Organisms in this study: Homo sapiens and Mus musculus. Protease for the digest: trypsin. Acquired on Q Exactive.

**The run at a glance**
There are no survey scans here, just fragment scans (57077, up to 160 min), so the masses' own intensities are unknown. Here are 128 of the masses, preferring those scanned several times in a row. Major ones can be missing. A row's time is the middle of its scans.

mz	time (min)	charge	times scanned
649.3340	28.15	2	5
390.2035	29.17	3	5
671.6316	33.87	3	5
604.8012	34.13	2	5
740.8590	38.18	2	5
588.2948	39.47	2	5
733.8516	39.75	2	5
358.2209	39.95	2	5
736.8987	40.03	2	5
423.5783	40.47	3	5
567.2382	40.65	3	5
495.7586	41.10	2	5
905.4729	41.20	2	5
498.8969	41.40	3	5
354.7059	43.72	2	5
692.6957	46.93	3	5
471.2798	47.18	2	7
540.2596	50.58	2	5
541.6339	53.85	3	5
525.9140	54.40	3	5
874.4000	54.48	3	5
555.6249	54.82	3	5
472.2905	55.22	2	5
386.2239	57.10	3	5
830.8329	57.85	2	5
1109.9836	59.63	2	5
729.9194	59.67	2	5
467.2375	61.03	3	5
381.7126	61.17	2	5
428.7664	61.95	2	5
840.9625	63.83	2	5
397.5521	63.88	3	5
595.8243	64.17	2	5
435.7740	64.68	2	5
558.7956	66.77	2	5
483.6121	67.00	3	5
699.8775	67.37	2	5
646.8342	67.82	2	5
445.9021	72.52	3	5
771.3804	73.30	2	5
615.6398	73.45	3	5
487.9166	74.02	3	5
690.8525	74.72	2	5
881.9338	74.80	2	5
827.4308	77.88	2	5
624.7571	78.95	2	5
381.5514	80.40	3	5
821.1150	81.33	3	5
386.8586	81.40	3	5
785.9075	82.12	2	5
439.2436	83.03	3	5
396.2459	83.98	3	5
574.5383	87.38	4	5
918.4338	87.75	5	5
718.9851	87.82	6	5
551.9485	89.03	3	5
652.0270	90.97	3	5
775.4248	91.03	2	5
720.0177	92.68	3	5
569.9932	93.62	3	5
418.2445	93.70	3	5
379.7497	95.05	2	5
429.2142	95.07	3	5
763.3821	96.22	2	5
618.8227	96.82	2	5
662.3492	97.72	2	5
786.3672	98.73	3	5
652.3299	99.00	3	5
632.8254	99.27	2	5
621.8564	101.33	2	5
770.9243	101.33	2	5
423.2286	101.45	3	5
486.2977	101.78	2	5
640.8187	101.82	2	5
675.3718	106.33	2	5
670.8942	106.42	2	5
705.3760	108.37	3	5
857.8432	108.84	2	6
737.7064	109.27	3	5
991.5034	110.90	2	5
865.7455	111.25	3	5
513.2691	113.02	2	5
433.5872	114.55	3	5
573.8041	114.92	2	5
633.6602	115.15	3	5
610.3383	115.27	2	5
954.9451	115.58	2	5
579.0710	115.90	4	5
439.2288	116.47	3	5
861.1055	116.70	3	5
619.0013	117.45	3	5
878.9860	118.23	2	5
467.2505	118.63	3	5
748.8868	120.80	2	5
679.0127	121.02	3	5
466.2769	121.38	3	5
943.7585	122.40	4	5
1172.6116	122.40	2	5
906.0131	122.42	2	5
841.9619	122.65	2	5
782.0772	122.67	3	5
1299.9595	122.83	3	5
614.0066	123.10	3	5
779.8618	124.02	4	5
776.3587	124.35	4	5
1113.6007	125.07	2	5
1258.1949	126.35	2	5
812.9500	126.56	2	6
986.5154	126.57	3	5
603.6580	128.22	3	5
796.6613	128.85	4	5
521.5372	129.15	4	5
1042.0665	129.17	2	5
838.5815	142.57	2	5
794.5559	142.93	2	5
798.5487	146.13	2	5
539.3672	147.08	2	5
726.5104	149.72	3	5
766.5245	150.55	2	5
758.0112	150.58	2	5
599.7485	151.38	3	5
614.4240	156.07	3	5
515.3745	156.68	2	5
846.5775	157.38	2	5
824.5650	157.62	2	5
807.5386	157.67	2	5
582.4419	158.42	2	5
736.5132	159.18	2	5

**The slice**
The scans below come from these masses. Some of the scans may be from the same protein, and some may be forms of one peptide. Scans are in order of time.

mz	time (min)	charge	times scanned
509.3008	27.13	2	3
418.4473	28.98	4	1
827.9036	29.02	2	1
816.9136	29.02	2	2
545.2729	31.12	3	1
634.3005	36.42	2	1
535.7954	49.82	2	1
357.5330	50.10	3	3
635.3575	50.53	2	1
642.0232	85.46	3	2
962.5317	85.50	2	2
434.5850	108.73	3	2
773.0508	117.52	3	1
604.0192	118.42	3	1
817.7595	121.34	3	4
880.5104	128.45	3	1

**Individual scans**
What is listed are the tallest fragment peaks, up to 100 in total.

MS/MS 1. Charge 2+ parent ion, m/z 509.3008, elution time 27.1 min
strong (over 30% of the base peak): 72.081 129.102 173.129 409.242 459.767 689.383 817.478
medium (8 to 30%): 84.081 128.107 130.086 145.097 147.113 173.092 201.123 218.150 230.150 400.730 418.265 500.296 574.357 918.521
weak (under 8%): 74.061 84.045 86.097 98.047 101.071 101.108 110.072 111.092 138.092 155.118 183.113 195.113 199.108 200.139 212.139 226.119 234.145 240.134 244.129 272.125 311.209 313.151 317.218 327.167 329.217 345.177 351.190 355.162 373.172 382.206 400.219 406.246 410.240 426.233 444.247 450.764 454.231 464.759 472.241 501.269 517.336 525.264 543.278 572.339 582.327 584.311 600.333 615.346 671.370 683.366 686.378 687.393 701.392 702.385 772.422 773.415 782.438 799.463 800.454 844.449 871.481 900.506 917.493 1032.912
Interpreted peaks: 72.081 (imm V), 74.061 (imm T), 84.081 (imm K-NH3), 101.108 (imm K), 129.102 (y1-H2O), 130.086 (y1-NH3), 147.113 (y1), 173.129 (a2), 183.113 (b2-H2O), 200.139 (y2-H2O), 201.123 (b2), 212.139 (internal TK-H2O), 218.150 (y2), 230.150 (internal TK), 244.129 (internal KD), 272.125 (internal DGV), 311.209 (b3-H2O), 317.218 (y3), 327.167 (internal TKD-H2O), 329.217 (b3), 345.177 (internal TKD), 351.190 (b7(2+)), 373.172 (internal DGVT), 400.219 (internal KDGV), 400.730 (b8(2+)), 409.242 (y8(2+)), 418.265 (y4), 426.233 (b4-H2O), 444.247 (b4), 450.764 (y9-H2O(2+)), 459.767 (y9(2+)), 500.296 (precursor-H2O(2+)), 501.269 (b5), 517.336 (y5), 572.339 (a6), 574.357 (y6), 582.327 (b6-H2O), 600.333 (b6), 671.370 (y7-H2O), 683.366 (b7-H2O), 689.383 (y7), 701.392 (b7), 782.438 (b8-H2O), 799.463 (y8-H2O), 800.454 (b8), 817.478 (y8), 871.481 (b9), 900.506 (y9-H2O), 918.521 (y9)
Likeliest peptide: VTKDGVTVAK
Estimated confidence: 99%
Other contenders: n/a
Protein: 60 kDa heat shock protein, mitochondrial (HSPD1, P10809)

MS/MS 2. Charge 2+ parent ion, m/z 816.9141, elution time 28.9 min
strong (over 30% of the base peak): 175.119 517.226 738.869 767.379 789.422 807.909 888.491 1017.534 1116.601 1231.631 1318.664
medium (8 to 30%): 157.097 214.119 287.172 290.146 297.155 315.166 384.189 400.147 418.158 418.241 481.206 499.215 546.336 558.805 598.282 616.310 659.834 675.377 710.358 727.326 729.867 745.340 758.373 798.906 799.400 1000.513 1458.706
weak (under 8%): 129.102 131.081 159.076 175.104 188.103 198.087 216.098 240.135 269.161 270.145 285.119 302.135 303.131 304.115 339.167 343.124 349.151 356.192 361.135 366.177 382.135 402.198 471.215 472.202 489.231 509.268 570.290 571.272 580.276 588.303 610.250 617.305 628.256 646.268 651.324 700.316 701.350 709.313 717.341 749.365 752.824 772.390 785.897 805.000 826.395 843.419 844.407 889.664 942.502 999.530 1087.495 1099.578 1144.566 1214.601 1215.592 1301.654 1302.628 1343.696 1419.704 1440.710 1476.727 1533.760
Interpreted peaks: 129.102 (a2), 131.081 (internal GT-CO), 157.097 (b2), 159.076 (internal GT), 175.119 (y1), 198.087 (internal GGT-H2O), 214.119 (b3), 216.098 (internal GGT), 287.172 (a4), 290.146 (y2), 297.155 (b4-H2O), 302.135 (internal SDV), 303.131 (internal GGTS), 304.115 (internal TSD), 315.166 (b4), 361.135 (internal GTSD), 384.189 (b5-H2O), 402.198 (b5), 418.241 (y3), 472.202 (internal EVNE), 489.231 (a6), 499.215 (b6-H2O), 509.268 (y8(2+)), 517.226 (b6), 546.336 (y4), 558.805 (y9(2+)), 598.282 (b7-H2O), 651.324 (y11-NH3(2+)), 659.834 (y11(2+)), 675.377 (y5), 701.350 (y12-H2O(2+)), 710.358 (y12(2+)), 717.341 (a8), 727.326 (b8-H2O), 738.869 (y13(2+)), 745.340 (b8), 758.373 (y14-H2O(2+)), 767.379 (y14(2+)), 772.390 (y6-NH3), 789.422 (y6), 807.909 (precursor-H2O(2+)), 826.395 (b9-H2O), 844.407 (b9), 888.491 (y7), 999.530 (y8-H2O), 1000.513 (y8-NH3), 1017.534 (y8), 1087.495 (b11), 1099.578 (y9-NH3), 1116.601 (y9), 1214.601 (y10-NH3), 1215.592 (b12), 1231.631 (y10), 1318.664 (y11), 1419.704 (y12), 1440.710 (b14-H2O), 1458.706 (b14), 1476.727 (y13), 1533.760 (y14)
Likeliest peptide: VGGTSDVEVNEKKDR
Estimated confidence: 99%
Other contenders: n/a
Protein: 60 kDa heat shock protein, mitochondrial (HSPD1, P10809)

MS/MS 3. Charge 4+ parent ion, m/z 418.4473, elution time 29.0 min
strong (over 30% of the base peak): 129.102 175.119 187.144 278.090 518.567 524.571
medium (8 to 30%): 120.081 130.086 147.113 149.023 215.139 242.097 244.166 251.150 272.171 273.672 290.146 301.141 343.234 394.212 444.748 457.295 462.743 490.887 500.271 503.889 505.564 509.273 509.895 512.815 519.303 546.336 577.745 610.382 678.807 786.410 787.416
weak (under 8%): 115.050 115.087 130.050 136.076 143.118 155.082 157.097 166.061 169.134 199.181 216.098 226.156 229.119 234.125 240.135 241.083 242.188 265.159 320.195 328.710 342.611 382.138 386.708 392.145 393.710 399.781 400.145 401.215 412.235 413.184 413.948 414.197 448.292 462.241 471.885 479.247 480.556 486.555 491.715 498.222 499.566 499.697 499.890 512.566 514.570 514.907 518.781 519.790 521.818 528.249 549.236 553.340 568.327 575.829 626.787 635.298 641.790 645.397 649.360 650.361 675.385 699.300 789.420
Relative to scan 2, this peptide measures about 37.95 Da heavier. The peaks in common include that scan's b2, y1, y2, y4, y5, y6 and y8(2+). Shifted by that mass, divided by the ion's charge: that scan's y11(2+) to 678.807.
Interpreted peaks: 129.102 (a2), 157.097 (b2), 175.119 (y1), 216.098 (internal GGT), 265.159 (y4-NH3(2+)), 273.672 (y4(2+)), 290.146 (y2), 401.215 (y3-NH3), 413.948 (precursor-H2O(4+)), 414.197 (precursor-H2O(4+) isotope), 444.748 (y7(2+)), 486.555 (y12(3+)), 505.564 (y13(3+)), 509.273 (y8(2+)), 524.571 (y14(3+)), 546.336 (y4), 635.298 (y10(2+)), 675.385 (y5), 678.807 (y11(2+)), 789.420 (y6)
Likeliest peptide: VGGTSDVEVNEKKDR, carrying a calcium ion in place of two protons (+37.947 Da) at an undetermined site
Estimated confidence: 90%
Other contenders: n/a
Protein: 60 kDa heat shock protein, mitochondrial (HSPD1, P10809)

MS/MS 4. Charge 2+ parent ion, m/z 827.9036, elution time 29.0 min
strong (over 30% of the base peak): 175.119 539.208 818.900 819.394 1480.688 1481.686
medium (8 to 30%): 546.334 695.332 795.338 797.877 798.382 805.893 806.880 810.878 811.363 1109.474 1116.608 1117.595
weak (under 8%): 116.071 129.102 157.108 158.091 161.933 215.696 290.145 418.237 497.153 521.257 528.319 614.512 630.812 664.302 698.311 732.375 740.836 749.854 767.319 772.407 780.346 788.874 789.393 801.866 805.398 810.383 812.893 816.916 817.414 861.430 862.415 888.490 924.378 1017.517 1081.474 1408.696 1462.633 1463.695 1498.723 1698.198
Relative to scan 2, the neutral mass is about 21.98 Da heavier. Shared peaks include scan 2's y1, y2, y3, y4, y7, y8 and y9. Moved by the same mass: that scan's b6 to 539.208, b8 to 767.319, b11 to 1109.474, b14 to 1480.688, y13 to 1498.723.
Interpreted peaks: 129.102 (a2), 157.108 (y1-H2O), 158.091 (y1-NH3), 175.119 (y1), 290.145 (y2), 418.237 (y3), 528.319 (y4-H2O), 539.208 (b6), 546.334 (y4), 740.836 (b14(2+)), 749.854 (y13(2+)), 767.319 (b8), 772.407 (y6-NH3), 818.900 (precursor-H2O(2+)), 819.394 (precursor-NH3(2+)), 888.490 (y7), 1017.517 (y8), 1081.474 (a11), 1109.474 (b11), 1116.608 (y9), 1480.688 (b14), 1481.686 (y13-NH3), 1498.723 (y13)
Likeliest peptide: VGGTSDVEVNEKKDR + a sodium ion in place of a proton (+21.982 Da) (site open)
Estimated confidence: 90%
Other contenders: n/a
Protein: 60 kDa heat shock protein, mitochondrial (HSPD1, P10809)

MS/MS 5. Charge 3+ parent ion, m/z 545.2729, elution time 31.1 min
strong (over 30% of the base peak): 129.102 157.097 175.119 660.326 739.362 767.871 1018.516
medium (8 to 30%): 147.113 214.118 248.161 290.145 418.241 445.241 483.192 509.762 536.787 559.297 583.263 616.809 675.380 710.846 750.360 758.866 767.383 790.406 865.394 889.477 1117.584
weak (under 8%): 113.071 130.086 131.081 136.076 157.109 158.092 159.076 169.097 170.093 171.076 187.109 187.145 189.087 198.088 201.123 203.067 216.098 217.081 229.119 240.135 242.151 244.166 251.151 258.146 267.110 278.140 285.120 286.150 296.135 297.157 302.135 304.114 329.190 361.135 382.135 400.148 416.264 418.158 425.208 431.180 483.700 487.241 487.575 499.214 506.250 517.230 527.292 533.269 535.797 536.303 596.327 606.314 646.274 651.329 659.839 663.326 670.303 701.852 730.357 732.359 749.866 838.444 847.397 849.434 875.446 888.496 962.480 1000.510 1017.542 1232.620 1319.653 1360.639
Relative to scan 2, the neutral mass is about 0.98 Da heavier. Shared peaks include scan 2's b2, b3, b6, y1, y2, y3 and y5. Moved by the same mass, divided by the ion's charge: that scan's y6 to 790.406, y7 to 889.477, y8 to 1018.516, y8(2+) to 509.762, y9 to 1117.584.
Interpreted peaks: 129.102 (a2), 131.081 (internal GT-CO), 157.097 (b2), 157.109 (y1-H2O), 158.092 (y1-NH3), 159.076 (internal GT), 171.076 (internal TS-H2O), 175.119 (y1), 189.087 (internal TS), 198.088 (internal GGT-H2O), 201.123 (internal VE-CO), 203.067 (internal SD), 214.118 (b3), 216.098 (internal GGT), 229.119 (internal VE), 240.135 (internal EK-H2O), 258.146 (internal EK), 290.145 (y2), 297.157 (b4-H2O), 302.135 (internal SDV), 304.114 (internal TSD), 329.190 (y5-H2O(2+)), 361.135 (internal GTSD), 418.241 (y3), 431.180 (internal SDVE), 445.241 (y7(2+)), 499.214 (b6-H2O), 509.762 (y8(2+)), 517.230 (b6), 559.297 (y9(2+)), 616.809 (y10(2+)), 660.326 (y11(2+)), 675.380 (y5), 710.846 (y12(2+)), 730.357 (b14(2+)), 739.362 (y13(2+)), 758.866 (y14-H2O(2+)), 767.871 (y14(2+)), 790.406 (y6), 889.477 (y7), 1000.510 (y8-H2O), 1018.516 (y8), 1117.584 (y9), 1232.620 (y10), 1319.653 (y11)
Likeliest peptide: VGGTSDVEVN(+0.98)EKKDR
Estimated confidence: 99%
Other contenders: n/a
Protein: 60 kDa heat shock protein, mitochondrial (HSPD1, P10809)

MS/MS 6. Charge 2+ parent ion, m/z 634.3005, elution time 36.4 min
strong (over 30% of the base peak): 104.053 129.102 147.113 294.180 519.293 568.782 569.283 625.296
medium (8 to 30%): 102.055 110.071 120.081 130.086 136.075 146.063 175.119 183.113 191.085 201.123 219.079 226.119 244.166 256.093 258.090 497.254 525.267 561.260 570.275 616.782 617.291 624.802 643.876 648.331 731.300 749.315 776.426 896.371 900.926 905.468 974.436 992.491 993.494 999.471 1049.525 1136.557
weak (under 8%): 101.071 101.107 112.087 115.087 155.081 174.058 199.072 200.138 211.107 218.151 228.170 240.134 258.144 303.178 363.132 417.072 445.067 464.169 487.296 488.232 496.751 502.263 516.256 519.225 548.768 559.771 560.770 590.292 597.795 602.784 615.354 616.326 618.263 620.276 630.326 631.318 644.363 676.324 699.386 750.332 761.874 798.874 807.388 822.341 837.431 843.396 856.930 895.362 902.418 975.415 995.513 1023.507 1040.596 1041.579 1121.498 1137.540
Interpreted peaks: 101.071 (imm Q), 101.107 (imm K), 102.055 (imm E), 104.053 (imm M), 120.081 (imm F), 129.102 (y1-H2O), 130.086 (y1-NH3), 147.113 (y1), 191.085 (a2), 219.079 (b2), 226.119 (internal PQ), 240.134 (internal EK-H2O), 258.090 (b3-H2O), 258.144 (internal EK), 294.180 (y2), 363.132 (b4), 496.751 (y8(2+)), 502.263 (y4-NH3), 516.256 (y9-H2O(2+)), 519.293 (y4), 525.267 (y9(2+)), 559.771 (y10-H2O(2+)), 561.260 (b10(2+)), 568.782 (y10(2+)), 569.283 (y10(2+) isotope), 620.276 (b6), 625.296 (precursor-H2O(2+)), 630.326 (y5-H2O), 631.318 (y5-NH3), 648.331 (y5), 731.300 (b7-H2O), 749.315 (b7), 776.426 (y6), 905.468 (y7), 974.436 (b9), 992.491 (y8), 993.494 (y8 isotope), 1049.525 (y9), 1121.498 (b10), 1136.557 (y10)
Likeliest peptide: MSGSEKEPQFK
Estimated confidence: 99%
Other contenders: n/a
Protein: Vacuolar fusion protein CCZ1 homolog (CCZ1, P86791)

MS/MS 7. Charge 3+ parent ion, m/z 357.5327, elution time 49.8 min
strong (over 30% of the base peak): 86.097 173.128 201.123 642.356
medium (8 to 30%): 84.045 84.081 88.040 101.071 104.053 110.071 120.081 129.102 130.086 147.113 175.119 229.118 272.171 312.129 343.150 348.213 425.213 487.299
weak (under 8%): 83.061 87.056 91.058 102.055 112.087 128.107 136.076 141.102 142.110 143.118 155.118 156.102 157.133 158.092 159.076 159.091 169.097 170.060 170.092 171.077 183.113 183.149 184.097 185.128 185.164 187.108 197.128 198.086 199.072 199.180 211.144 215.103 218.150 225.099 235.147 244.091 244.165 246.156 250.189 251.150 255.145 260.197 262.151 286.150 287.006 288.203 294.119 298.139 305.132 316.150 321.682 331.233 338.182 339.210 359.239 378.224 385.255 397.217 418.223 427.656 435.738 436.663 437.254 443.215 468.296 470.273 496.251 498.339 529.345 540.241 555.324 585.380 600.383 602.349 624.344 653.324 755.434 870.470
Interpreted peaks: 84.081 (imm K-NH3), 86.097 (imm L/I), 88.040 (imm D), 110.071 (imm H), 129.102 (y1-H2O), 130.086 (y1-NH3), 147.113 (y1), 157.133 (internal LA-CO), 173.128 (a2), 183.113 (b2-H2O), 185.128 (internal LA), 187.108 (internal VD-CO), 201.123 (b2), 215.103 (internal VD), 218.150 (y2), 225.099 (internal SH), 229.118 (internal DL), 251.150 (internal HL), 294.119 (internal SSH-H2O), 298.139 (b3-H2O), 312.129 (internal SSH), 316.150 (b3), 321.682 (y6(2+)), 331.233 (y3), 338.182 (internal SHL), 378.224 (y7(2+)), 418.223 (b8-H2O(2+)), 425.213 (internal LSSH), 435.738 (y8(2+)), 468.296 (y4), 555.324 (y5), 624.344 (y6-H2O), 642.356 (y6), 755.434 (y7), 870.470 (y8)
Likeliest peptide: TVDLSSHLAK
Estimated confidence: 99%
Other contenders: n/a
Protein: Dolichyl-diphosphooligosaccharide--protein glycosyltransferase subunit 1 (RPN1, P04843)

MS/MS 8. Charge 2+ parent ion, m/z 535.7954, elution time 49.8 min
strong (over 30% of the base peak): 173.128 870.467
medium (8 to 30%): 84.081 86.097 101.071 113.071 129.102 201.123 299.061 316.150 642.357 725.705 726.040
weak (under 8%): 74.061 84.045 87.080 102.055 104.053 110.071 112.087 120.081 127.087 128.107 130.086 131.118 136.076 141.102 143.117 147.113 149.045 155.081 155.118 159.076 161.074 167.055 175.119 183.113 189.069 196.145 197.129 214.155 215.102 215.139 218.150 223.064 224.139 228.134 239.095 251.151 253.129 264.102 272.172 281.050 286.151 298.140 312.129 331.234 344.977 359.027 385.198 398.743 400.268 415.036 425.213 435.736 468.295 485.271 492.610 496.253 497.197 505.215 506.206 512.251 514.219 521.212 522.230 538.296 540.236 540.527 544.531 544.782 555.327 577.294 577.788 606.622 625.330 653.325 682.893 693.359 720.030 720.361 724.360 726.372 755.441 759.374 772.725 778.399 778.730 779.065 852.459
The same neutral mass as scan 7, in a different charge state and at about the same time. Shared peaks include that scan's y2, y3, y4, y5, y6, y7, y8 and y8(2+).
Interpreted peaks: 74.061 (a1), 84.081 (imm K-NH3), 86.097 (imm L/I), 110.071 (imm H), 129.102 (y1-H2O), 130.086 (y1-NH3), 147.113 (y1), 173.128 (a2), 183.113 (b2-H2O), 201.123 (b2), 215.102 (internal VD), 218.150 (y2), 251.151 (internal HL), 298.140 (b3-H2O), 312.129 (internal SSH), 316.150 (b3), 331.234 (y3), 425.213 (internal LSSH), 435.736 (y8(2+)), 468.295 (y4), 485.271 (y9(2+)), 538.296 (y5-NH3), 555.327 (y5), 625.330 (y6-NH3), 642.357 (y6), 755.441 (y7), 852.459 (y8-H2O), 870.467 (y8)
Likeliest peptide: TVDLSSHLAK
Estimated confidence: 99%
Other contenders: n/a
Protein: Dolichyl-diphosphooligosaccharide--protein glycosyltransferase subunit 1 (RPN1, P04843)

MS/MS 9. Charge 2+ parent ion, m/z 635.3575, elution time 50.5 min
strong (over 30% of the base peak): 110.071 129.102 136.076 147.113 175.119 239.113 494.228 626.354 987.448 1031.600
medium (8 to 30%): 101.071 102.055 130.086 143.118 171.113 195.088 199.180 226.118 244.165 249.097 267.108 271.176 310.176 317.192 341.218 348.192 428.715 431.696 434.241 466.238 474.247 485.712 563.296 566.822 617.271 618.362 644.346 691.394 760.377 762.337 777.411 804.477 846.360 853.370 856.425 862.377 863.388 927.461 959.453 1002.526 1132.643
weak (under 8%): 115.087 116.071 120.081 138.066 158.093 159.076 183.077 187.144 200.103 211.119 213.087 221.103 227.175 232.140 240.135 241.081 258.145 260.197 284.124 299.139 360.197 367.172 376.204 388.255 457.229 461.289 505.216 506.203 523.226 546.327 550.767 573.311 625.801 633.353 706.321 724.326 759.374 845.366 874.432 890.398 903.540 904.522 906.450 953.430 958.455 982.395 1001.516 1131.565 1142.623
Interpreted peaks: 110.071 (imm H), 120.081 (imm F), 158.093 (y1-NH3), 175.119 (y1), 211.119 (a2), 221.103 (b2-H2O), 239.113 (b2), 341.218 (internal GAVL), 367.172 (b4), 466.238 (b5), 563.296 (y5), 566.822 (y11(2+)), 626.354 (precursor-H2O(2+)), 691.394 (y6), 804.477 (y7), 903.540 (y8), 1031.600 (y10), 1132.643 (y11)
Likeliest peptide: HTGAVLKGPFSR
Estimated confidence: 99%
Other contenders: n/a
Protein: Dolichyl-diphosphooligosaccharide--protein glycosyltransferase subunit 1 (RPN1, P04843)

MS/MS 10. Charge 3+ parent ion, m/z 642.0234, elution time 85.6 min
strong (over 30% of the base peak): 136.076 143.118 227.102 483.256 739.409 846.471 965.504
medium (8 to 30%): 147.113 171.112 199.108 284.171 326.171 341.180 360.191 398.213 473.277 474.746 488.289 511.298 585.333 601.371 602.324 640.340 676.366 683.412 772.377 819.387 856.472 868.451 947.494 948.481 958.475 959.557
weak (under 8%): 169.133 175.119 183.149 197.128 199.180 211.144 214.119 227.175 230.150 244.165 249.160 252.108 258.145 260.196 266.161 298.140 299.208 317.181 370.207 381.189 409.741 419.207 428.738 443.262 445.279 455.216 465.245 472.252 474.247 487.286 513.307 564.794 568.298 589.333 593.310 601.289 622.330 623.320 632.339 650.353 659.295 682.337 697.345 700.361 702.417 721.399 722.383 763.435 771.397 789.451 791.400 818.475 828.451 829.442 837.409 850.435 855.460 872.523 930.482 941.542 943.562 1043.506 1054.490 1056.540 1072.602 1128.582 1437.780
Interpreted peaks: 136.076 (imm Y), 143.118 (a2), 147.113 (y1), 169.133 (internal PV-CO), 171.112 (b2), 183.149 (internal IP-CO), 197.128 (internal PV), 199.108 (internal PE-CO), 211.144 (internal IP), 227.102 (internal PE), 230.150 (a3), 252.108 (internal NH), 258.145 (b3), 266.161 (y2-H2O), 284.171 (y2), 317.181 (internal STK), 326.171 (internal PEV), 341.180 (b4-H2O), 360.191 (internal PVY), 370.207 (y6(2+)), 381.189 (y3-NH3), 398.213 (y3), 455.216 (internal PEVE), 473.277 (internal PVYI), 474.247 (y8-H2O(2+)), 474.746 (y8-NH3(2+)), 483.256 (y8(2+)), 487.286 (b5), 488.289 (internal KPVY), 511.298 (y4), 568.298 (internal PEVEL), 622.330 (y5-H2O), 623.320 (y5-NH3), 640.340 (y5), 682.337 (internal PEVELN), 683.412 (b7), 721.399 (y6-H2O), 722.383 (y6-NH3), 739.409 (y6), 818.475 (a8), 829.442 (b8-NH3), 846.471 (b8), 850.435 (y7-H2O), 868.451 (y7), 941.542 (b9-H2O), 947.494 (y8-H2O), 948.481 (y8-NH3), 959.557 (b9), 965.504 (y8), 1437.780 (y12)
Likeliest peptide: GISTKPVYIPEVELNHK
Estimated confidence: 99%
Other contenders: n/a
Protein: E3 ubiquitin/ISG15 ligase TRIM25 (TRIM25, Q14258)

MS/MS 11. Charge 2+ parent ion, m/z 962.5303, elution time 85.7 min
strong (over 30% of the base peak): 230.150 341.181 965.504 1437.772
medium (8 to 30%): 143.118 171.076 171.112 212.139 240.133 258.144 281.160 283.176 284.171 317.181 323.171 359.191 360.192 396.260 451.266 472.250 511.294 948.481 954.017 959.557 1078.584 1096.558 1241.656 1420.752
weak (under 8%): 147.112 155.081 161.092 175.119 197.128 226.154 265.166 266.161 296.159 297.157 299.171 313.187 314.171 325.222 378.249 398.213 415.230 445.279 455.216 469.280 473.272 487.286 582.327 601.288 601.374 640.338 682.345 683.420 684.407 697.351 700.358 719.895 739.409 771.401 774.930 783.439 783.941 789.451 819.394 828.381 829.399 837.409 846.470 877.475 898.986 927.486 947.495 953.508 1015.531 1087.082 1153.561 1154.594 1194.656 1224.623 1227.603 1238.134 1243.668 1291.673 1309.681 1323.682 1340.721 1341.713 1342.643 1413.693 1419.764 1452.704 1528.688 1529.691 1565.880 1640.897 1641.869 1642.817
Same neutral mass as scan 10, in a different charge state and at about the same time. Recurring here: that scan's y1, y2, y3, y4, y5, y6, y8 and y12.
Interpreted peaks: 143.118 (a2), 147.112 (y1), 171.112 (b2), 197.128 (internal PV), 226.154 (internal KP), 230.150 (a3), 240.133 (b3-H2O), 258.144 (b3), 266.161 (y2-H2O), 284.171 (y2), 299.171 (internal STK-H2O), 317.181 (internal STK), 325.222 (internal KPV), 341.181 (b4-H2O), 359.191 (b4), 360.192 (internal PVY), 398.213 (y3), 415.230 (b8-NH3(2+)), 455.216 (internal PEVE), 469.280 (b5-H2O), 473.272 (internal PVYI), 487.286 (b5), 511.294 (y4), 640.338 (y5), 739.409 (y6), 774.930 (y13-NH3(2+)), 783.439 (y13(2+)), 783.941 (y13(2+) isotope), 846.470 (b8), 877.475 (y15(2+)), 947.495 (y8-H2O), 948.481 (y8-NH3), 954.017 (precursor-NH3(2+)), 959.557 (b9), 965.504 (y8), 1078.584 (y9), 1224.623 (y10-NH3), 1241.656 (y10), 1323.682 (y11-NH3), 1340.721 (y11), 1341.713 (y11 isotope), 1419.764 (y12-H2O), 1420.752 (y12-NH3), 1437.772 (y12), 1565.880 (y13), 1640.897 (b15)
Likeliest peptide: GISTKPVYIPEVELNHK
Estimated confidence: 99%
Other contenders: n/a
Protein: E3 ubiquitin/ISG15 ligase TRIM25 (TRIM25, Q14258)
Likely co-fragmented peptide: GPKLDADMPEVAVEGPNGK, charge 2, m/z 962.48; its peaks: 155.081 (b2), 283.176 (b3), 396.260 (b4), 472.250 (y5), 582.327 (b6), 697.351 (b7), 700.358 (y7), 771.401 (y8), 1096.558 (y11), 1153.561 (b11), 1227.603 (y12), 1452.704 (b14), 1528.688 (y15)

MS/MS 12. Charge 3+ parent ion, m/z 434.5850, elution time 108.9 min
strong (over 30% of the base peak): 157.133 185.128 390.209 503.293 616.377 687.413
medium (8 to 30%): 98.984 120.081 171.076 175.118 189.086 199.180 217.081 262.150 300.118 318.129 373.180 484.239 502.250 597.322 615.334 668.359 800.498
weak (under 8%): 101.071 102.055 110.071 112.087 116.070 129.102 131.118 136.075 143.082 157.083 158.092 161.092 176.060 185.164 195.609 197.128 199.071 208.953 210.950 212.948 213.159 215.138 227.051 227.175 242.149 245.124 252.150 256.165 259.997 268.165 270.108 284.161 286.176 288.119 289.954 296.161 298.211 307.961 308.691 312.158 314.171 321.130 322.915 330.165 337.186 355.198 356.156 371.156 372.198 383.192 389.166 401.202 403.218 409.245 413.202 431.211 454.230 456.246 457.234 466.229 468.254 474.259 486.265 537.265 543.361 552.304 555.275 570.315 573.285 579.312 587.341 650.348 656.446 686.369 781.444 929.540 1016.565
Interpreted peaks: 101.071 (imm Q), 102.055 (imm E), 112.087 (imm R-NH3), 157.133 (a2), 158.092 (y1-NH3), 161.092 (internal TS-CO), 171.076 (internal TS-H2O), 175.118 (y1), 185.128 (b2), 189.086 (internal TS), 195.609 (y3(2+)), 197.128 (internal LT-H2O), 199.071 (internal SE-H2O), 199.180 (internal LL-CO), 215.138 (internal LT), 217.081 (internal SE), 227.175 (internal LL), 242.149 (internal LQ), 245.124 (y2-NH3), 252.150 (y4(2+)), 262.150 (y2), 268.165 (b3-H2O), 286.176 (b3), 296.161 (internal EIA-H2O), 298.211 (internal IAL), 300.118 (internal TSE-H2O), 308.691 (y5(2+)), 314.171 (internal EIA), 318.129 (internal TSE), 330.165 (internal SEI), 355.198 (b4-H2O), 372.198 (y3-H2O), 373.180 (y3-NH3), 390.209 (y3), 401.202 (internal SEIA), 431.211 (internal LTSE), 484.239 (b5-H2O), 486.265 (y4-NH3), 502.250 (b5), 503.293 (y4), 587.341 (a6), 597.322 (b6-H2O), 615.334 (b6), 616.377 (y5), 668.359 (b7-H2O), 686.369 (b7), 687.413 (y6), 781.444 (b8-H2O), 800.498 (y7), 929.540 (y8), 1016.565 (y9)
Likeliest peptide: ALTSEIALLQSR
Estimated confidence: 99%
Other contenders: n/a
Protein: Dolichyl-diphosphooligosaccharide--protein glycosyltransferase subunit 1 (RPN1, P04843)

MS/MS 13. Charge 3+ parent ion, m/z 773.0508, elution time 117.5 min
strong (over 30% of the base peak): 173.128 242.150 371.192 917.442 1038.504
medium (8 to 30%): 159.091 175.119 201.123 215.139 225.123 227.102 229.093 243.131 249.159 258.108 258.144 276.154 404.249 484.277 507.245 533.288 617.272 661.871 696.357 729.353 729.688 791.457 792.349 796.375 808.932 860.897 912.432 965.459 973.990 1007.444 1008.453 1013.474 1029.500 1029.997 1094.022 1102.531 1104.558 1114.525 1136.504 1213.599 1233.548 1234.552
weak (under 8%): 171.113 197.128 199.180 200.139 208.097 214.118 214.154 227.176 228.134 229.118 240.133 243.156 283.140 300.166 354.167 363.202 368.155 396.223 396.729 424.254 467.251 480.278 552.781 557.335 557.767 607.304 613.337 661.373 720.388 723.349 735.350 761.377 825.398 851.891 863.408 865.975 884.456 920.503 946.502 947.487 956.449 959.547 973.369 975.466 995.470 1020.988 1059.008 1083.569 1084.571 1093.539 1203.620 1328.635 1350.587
Interpreted peaks: 173.128 (internal VT-CO), 199.180 (internal II-CO), 201.123 (internal VT), 214.154 (a2), 215.139 (internal EI-CO), 225.123 (b2-NH3), 227.176 (internal II), 242.150 (b2), 243.131 (internal EI), 258.108 (internal QE), 258.144 (y2-H2O), 276.154 (y2), 354.167 (b3-NH3), 371.192 (b3), 404.249 (y3), 467.251 (b4-NH3), 484.277 (b4), 507.245 (y8(2+)), 533.288 (y4), 557.767 (y9(2+)), 607.304 (y10(2+)), 696.357 (y5), 723.349 (y12-H2O(2+)), 796.375 (y13(2+)), 825.398 (y6), 851.891 (y14-H2O(2+)), 860.897 (y14(2+)), 912.432 (y7), 917.442 (y15(2+)), 965.459 (y16-NH3(2+)), 973.990 (y16(2+)), 995.470 (y8-H2O), 1013.474 (y8), 1029.500 (y17-H2O(2+)), 1029.997 (y17-NH3(2+)), 1038.504 (y17(2+)), 1093.539 (y18-H2O(2+)), 1094.022 (y18-NH3(2+)), 1102.531 (y18(2+)), 1104.558 (b9), 1114.525 (y9), 1203.620 (b10), 1213.599 (y10), 1350.587 (y11)
Likeliest peptide: IQEIIEQLDVTTSEYEKEK with a sodium ion in place of a proton (+21.982 Da); the site is not settled
Estimated confidence: 90%
Other contenders: n/a
Protein: 60 kDa heat shock protein, mitochondrial (HSPD1, P10809)

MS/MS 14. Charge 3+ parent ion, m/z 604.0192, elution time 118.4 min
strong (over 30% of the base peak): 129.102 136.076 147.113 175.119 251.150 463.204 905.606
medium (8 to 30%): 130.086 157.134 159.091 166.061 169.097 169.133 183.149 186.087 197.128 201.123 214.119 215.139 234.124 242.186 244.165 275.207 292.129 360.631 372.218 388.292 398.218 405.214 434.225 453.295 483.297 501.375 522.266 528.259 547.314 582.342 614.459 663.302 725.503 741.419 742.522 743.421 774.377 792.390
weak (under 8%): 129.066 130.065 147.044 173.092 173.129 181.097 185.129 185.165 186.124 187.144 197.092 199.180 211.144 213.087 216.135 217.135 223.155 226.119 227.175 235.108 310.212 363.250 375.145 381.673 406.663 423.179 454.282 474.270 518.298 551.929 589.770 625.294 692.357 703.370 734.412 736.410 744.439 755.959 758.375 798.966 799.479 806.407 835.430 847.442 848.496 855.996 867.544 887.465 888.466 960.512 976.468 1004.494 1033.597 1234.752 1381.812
Interpreted peaks: 129.102 (y1-H2O), 130.086 (y1-NH3), 136.076 (imm Y), 147.113 (y1), 186.124 (a2), 197.092 (b2-NH3), 214.119 (b2), 275.207 (y2), 363.250 (y6-NH3(2+)), 388.292 (y3), 405.214 (internal IYQ), 453.295 (y7(2+)), 501.375 (y4), 518.298 (internal IYQI), 614.459 (y5), 703.370 (b12-NH3(2+)), 725.503 (y6-NH3), 742.522 (y6), 774.377 (b7-H2O), 792.390 (b7), 798.966 (y13(2+)), 855.996 (y14(2+)), 887.465 (b8-H2O), 888.466 (b8-H2O isotope), 1234.752 (y10), 1381.812 (y11)
Likeliest peptide: VNSKFDTIYQILLKK
Estimated confidence: 99%
Other contenders: n/a
Protein: E3 ubiquitin/ISG15 ligase TRIM25 (TRIM25, Q14258)

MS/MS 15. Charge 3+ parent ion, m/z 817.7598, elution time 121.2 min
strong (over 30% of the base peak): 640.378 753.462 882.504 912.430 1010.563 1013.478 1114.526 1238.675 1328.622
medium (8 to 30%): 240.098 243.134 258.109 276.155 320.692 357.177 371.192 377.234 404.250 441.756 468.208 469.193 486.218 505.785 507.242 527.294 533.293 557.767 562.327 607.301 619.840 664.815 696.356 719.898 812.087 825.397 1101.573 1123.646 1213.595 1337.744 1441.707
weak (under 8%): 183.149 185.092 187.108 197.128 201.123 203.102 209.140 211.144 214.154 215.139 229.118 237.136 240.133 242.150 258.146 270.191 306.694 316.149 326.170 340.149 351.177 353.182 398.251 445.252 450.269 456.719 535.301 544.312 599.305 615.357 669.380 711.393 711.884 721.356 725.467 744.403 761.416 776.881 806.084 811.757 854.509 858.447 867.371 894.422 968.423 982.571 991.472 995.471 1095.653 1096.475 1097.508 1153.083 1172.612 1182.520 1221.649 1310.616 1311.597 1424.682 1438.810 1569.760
Relative to scan 13, this peptide measures about 134.13 Da heavier. Recurring here: that scan's y6, y7, y8, y8(2+), y9, y9(2+), y10 and y10(2+). Shifted by that mass: that scan's b9 to 1238.675 (b10 here), b10 to 1337.744 (b11 here).
Interpreted peaks: 185.092 (internal TT-H2O), 201.123 (internal VT), 203.102 (internal TT), 214.154 (internal IQ-CO), 215.139 (internal EI-CO), 229.118 (internal LD), 240.098 (internal QE-H2O), 242.150 (internal IQ), 243.134 (internal EI), 258.109 (internal QE), 258.146 (y2-H2O), 270.191 (b2), 276.155 (y2), 316.149 (internal DVT), 320.692 (b5(2+)), 353.182 (internal IQE-H2O), 357.177 (internal QLD), 371.192 (internal IQE), 377.234 (b6(2+)), 398.251 (b3), 404.250 (y3), 441.756 (b7(2+)), 456.719 (y7(2+)), 486.218 (internal EQLD), 505.785 (b8(2+)), 507.242 (y8(2+)), 527.294 (b4), 533.293 (y4), 557.767 (y9(2+)), 562.327 (b9(2+)), 607.301 (y10(2+)), 619.840 (b10(2+)), 640.378 (b5), 664.815 (y11(2+)), 669.380 (b11(2+)), 696.356 (y5), 719.898 (b12(2+)), 721.356 (y12(2+)), 725.467 (a6), 753.462 (b6), 761.416 (b13-H2O(2+)), 811.757 (precursor-H2O(3+)), 812.087 (precursor-NH3(3+)), 825.397 (y6), 854.509 (a7), 882.504 (b7), 894.422 (y7-H2O), 912.430 (y7), 982.571 (a8), 995.471 (y8-H2O), 1010.563 (b8), 1013.478 (y8), 1095.653 (a9), 1097.508 (y9-NH3), 1114.526 (y9), 1123.646 (b9), 1153.083 (b19(2+)), 1213.595 (y10), 1221.649 (b10-NH3), 1238.675 (b10), 1310.616 (y11-H2O), 1311.597 (y11-NH3), 1328.622 (y11), 1337.744 (b11), 1424.682 (y12-NH3), 1441.707 (y12), 1569.760 (y13)
Likeliest peptide: RIQEIIEQLDVTTSEYEKEK
Estimated confidence: 99%
Other contenders: n/a
Protein: 60 kDa heat shock protein, mitochondrial (HSPD1, P10809)

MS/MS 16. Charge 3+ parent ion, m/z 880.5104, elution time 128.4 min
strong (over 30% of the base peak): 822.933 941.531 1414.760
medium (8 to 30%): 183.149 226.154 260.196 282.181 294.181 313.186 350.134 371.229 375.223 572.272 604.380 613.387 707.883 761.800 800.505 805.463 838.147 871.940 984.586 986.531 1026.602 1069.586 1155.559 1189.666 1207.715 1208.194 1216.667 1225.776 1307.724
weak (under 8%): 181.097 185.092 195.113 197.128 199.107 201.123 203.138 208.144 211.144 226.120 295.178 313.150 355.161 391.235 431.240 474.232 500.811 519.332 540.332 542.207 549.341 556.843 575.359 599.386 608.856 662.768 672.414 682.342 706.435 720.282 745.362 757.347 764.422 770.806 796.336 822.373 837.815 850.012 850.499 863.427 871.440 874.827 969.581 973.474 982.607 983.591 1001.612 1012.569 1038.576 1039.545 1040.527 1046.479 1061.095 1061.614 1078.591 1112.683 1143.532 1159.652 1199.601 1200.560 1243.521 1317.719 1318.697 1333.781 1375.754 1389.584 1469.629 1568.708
Interpreted peaks: 208.144 (b2-H2O), 226.120 (internal GAP), 226.154 (b2), 260.196 (y2), 282.181 (internal PAL), 294.181 (internal PPV), 295.178 (internal PSK-H2O), 313.186 (internal PSK), 355.161 (internal PEQ), 375.223 (y3), 391.235 (internal PPPV), 474.232 (internal PTFGA), 519.332 (b5), 556.843 (b11(2+)), 575.359 (internal PPVPAL), 604.380 (b12-H2O(2+)), 613.387 (b12(2+)), 682.342 (internal PEQLVD), 707.883 (y13(2+)), 764.422 (y14(2+)), 800.505 (b8), 805.463 (b16-H2O(2+)), 837.815 (y24(3+)), 838.147 (y24(3+) isotope), 850.012 (b17(2+)), 874.827 (precursor-NH3(3+)), 941.531 (y8), 984.586 (b10), 1012.569 (y9), 1061.095 (y20(2+)), 1069.586 (y10), 1112.683 (b11), 1216.667 (y11), 1225.776 (b12), 1317.719 (y12), 1414.760 (y13)
Likeliest peptide: KPPPVPALPSKLPTFGAPEQLVDLK
Estimated confidence: 99%
Other contenders: n/a
Protein: E3 ubiquitin/ISG15 ligase TRIM25 (TRIM25, Q14258)

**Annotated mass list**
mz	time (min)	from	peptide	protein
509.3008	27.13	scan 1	VTKDGVTVAK	HSPD1
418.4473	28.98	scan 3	VGGTSDVEVNEKKDR + a calcium ion in place of two protons (+37.947 Da) (site open)	HSPD1
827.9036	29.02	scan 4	VGGTSDVEVNEKKDR + a sodium ion in place of a proton (+21.982 Da) (site open)	HSPD1
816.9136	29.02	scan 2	VGGTSDVEVNEKKDR	HSPD1
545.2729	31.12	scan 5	VGGTSDVEVN(+0.98)EKKDR	HSPD1
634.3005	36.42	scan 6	MSGSEKEPQFK	CCZ1
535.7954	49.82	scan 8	TVDLSSHLAK	RPN1
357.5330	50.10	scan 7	TVDLSSHLAK	RPN1
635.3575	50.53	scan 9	HTGAVLKGPFSR	RPN1
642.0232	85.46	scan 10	GISTKPVYIPEVELNHK	TRIM25
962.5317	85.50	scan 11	GISTKPVYIPEVELNHK	TRIM25
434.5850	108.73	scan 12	ALTSEIALLQSR	RPN1
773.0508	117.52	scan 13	IQEIIEQLDVTTSEYEKEK with a sodium ion in place of a proton (+21.982 Da); the site is not settled	HSPD1
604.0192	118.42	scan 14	VNSKFDTIYQILLKK	TRIM25
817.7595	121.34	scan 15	RIQEIIEQLDVTTSEYEKEK	HSPD1
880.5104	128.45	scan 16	KPPPVPALPSKLPTFGAPEQLVDLK	TRIM25

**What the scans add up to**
- Scans 1, 2, 3, 4, 5, 13 and 15: 4 peptides of 60 kDa heat shock protein, mitochondrial (HSPD1, P10809). These scans cover residues 73-82, 370-389 and 406-420 of its 573 residues.
- Scans 7, 8, 9 and 12: 3 peptides of Dolichyl-diphosphooligosaccharide--protein glycosyltransferase subunit 1 (RPN1, P04843). These scans cover residues 39-48, 252-263 and 525-536 of its 607 residues.
- Scans 10, 11, 14 and 16: 3 peptides of E3 ubiquitin/ISG15 ligase TRIM25 (TRIM25, Q14258). These scans cover residues 270-284, 316-332 and 392-416 of its 630 residues.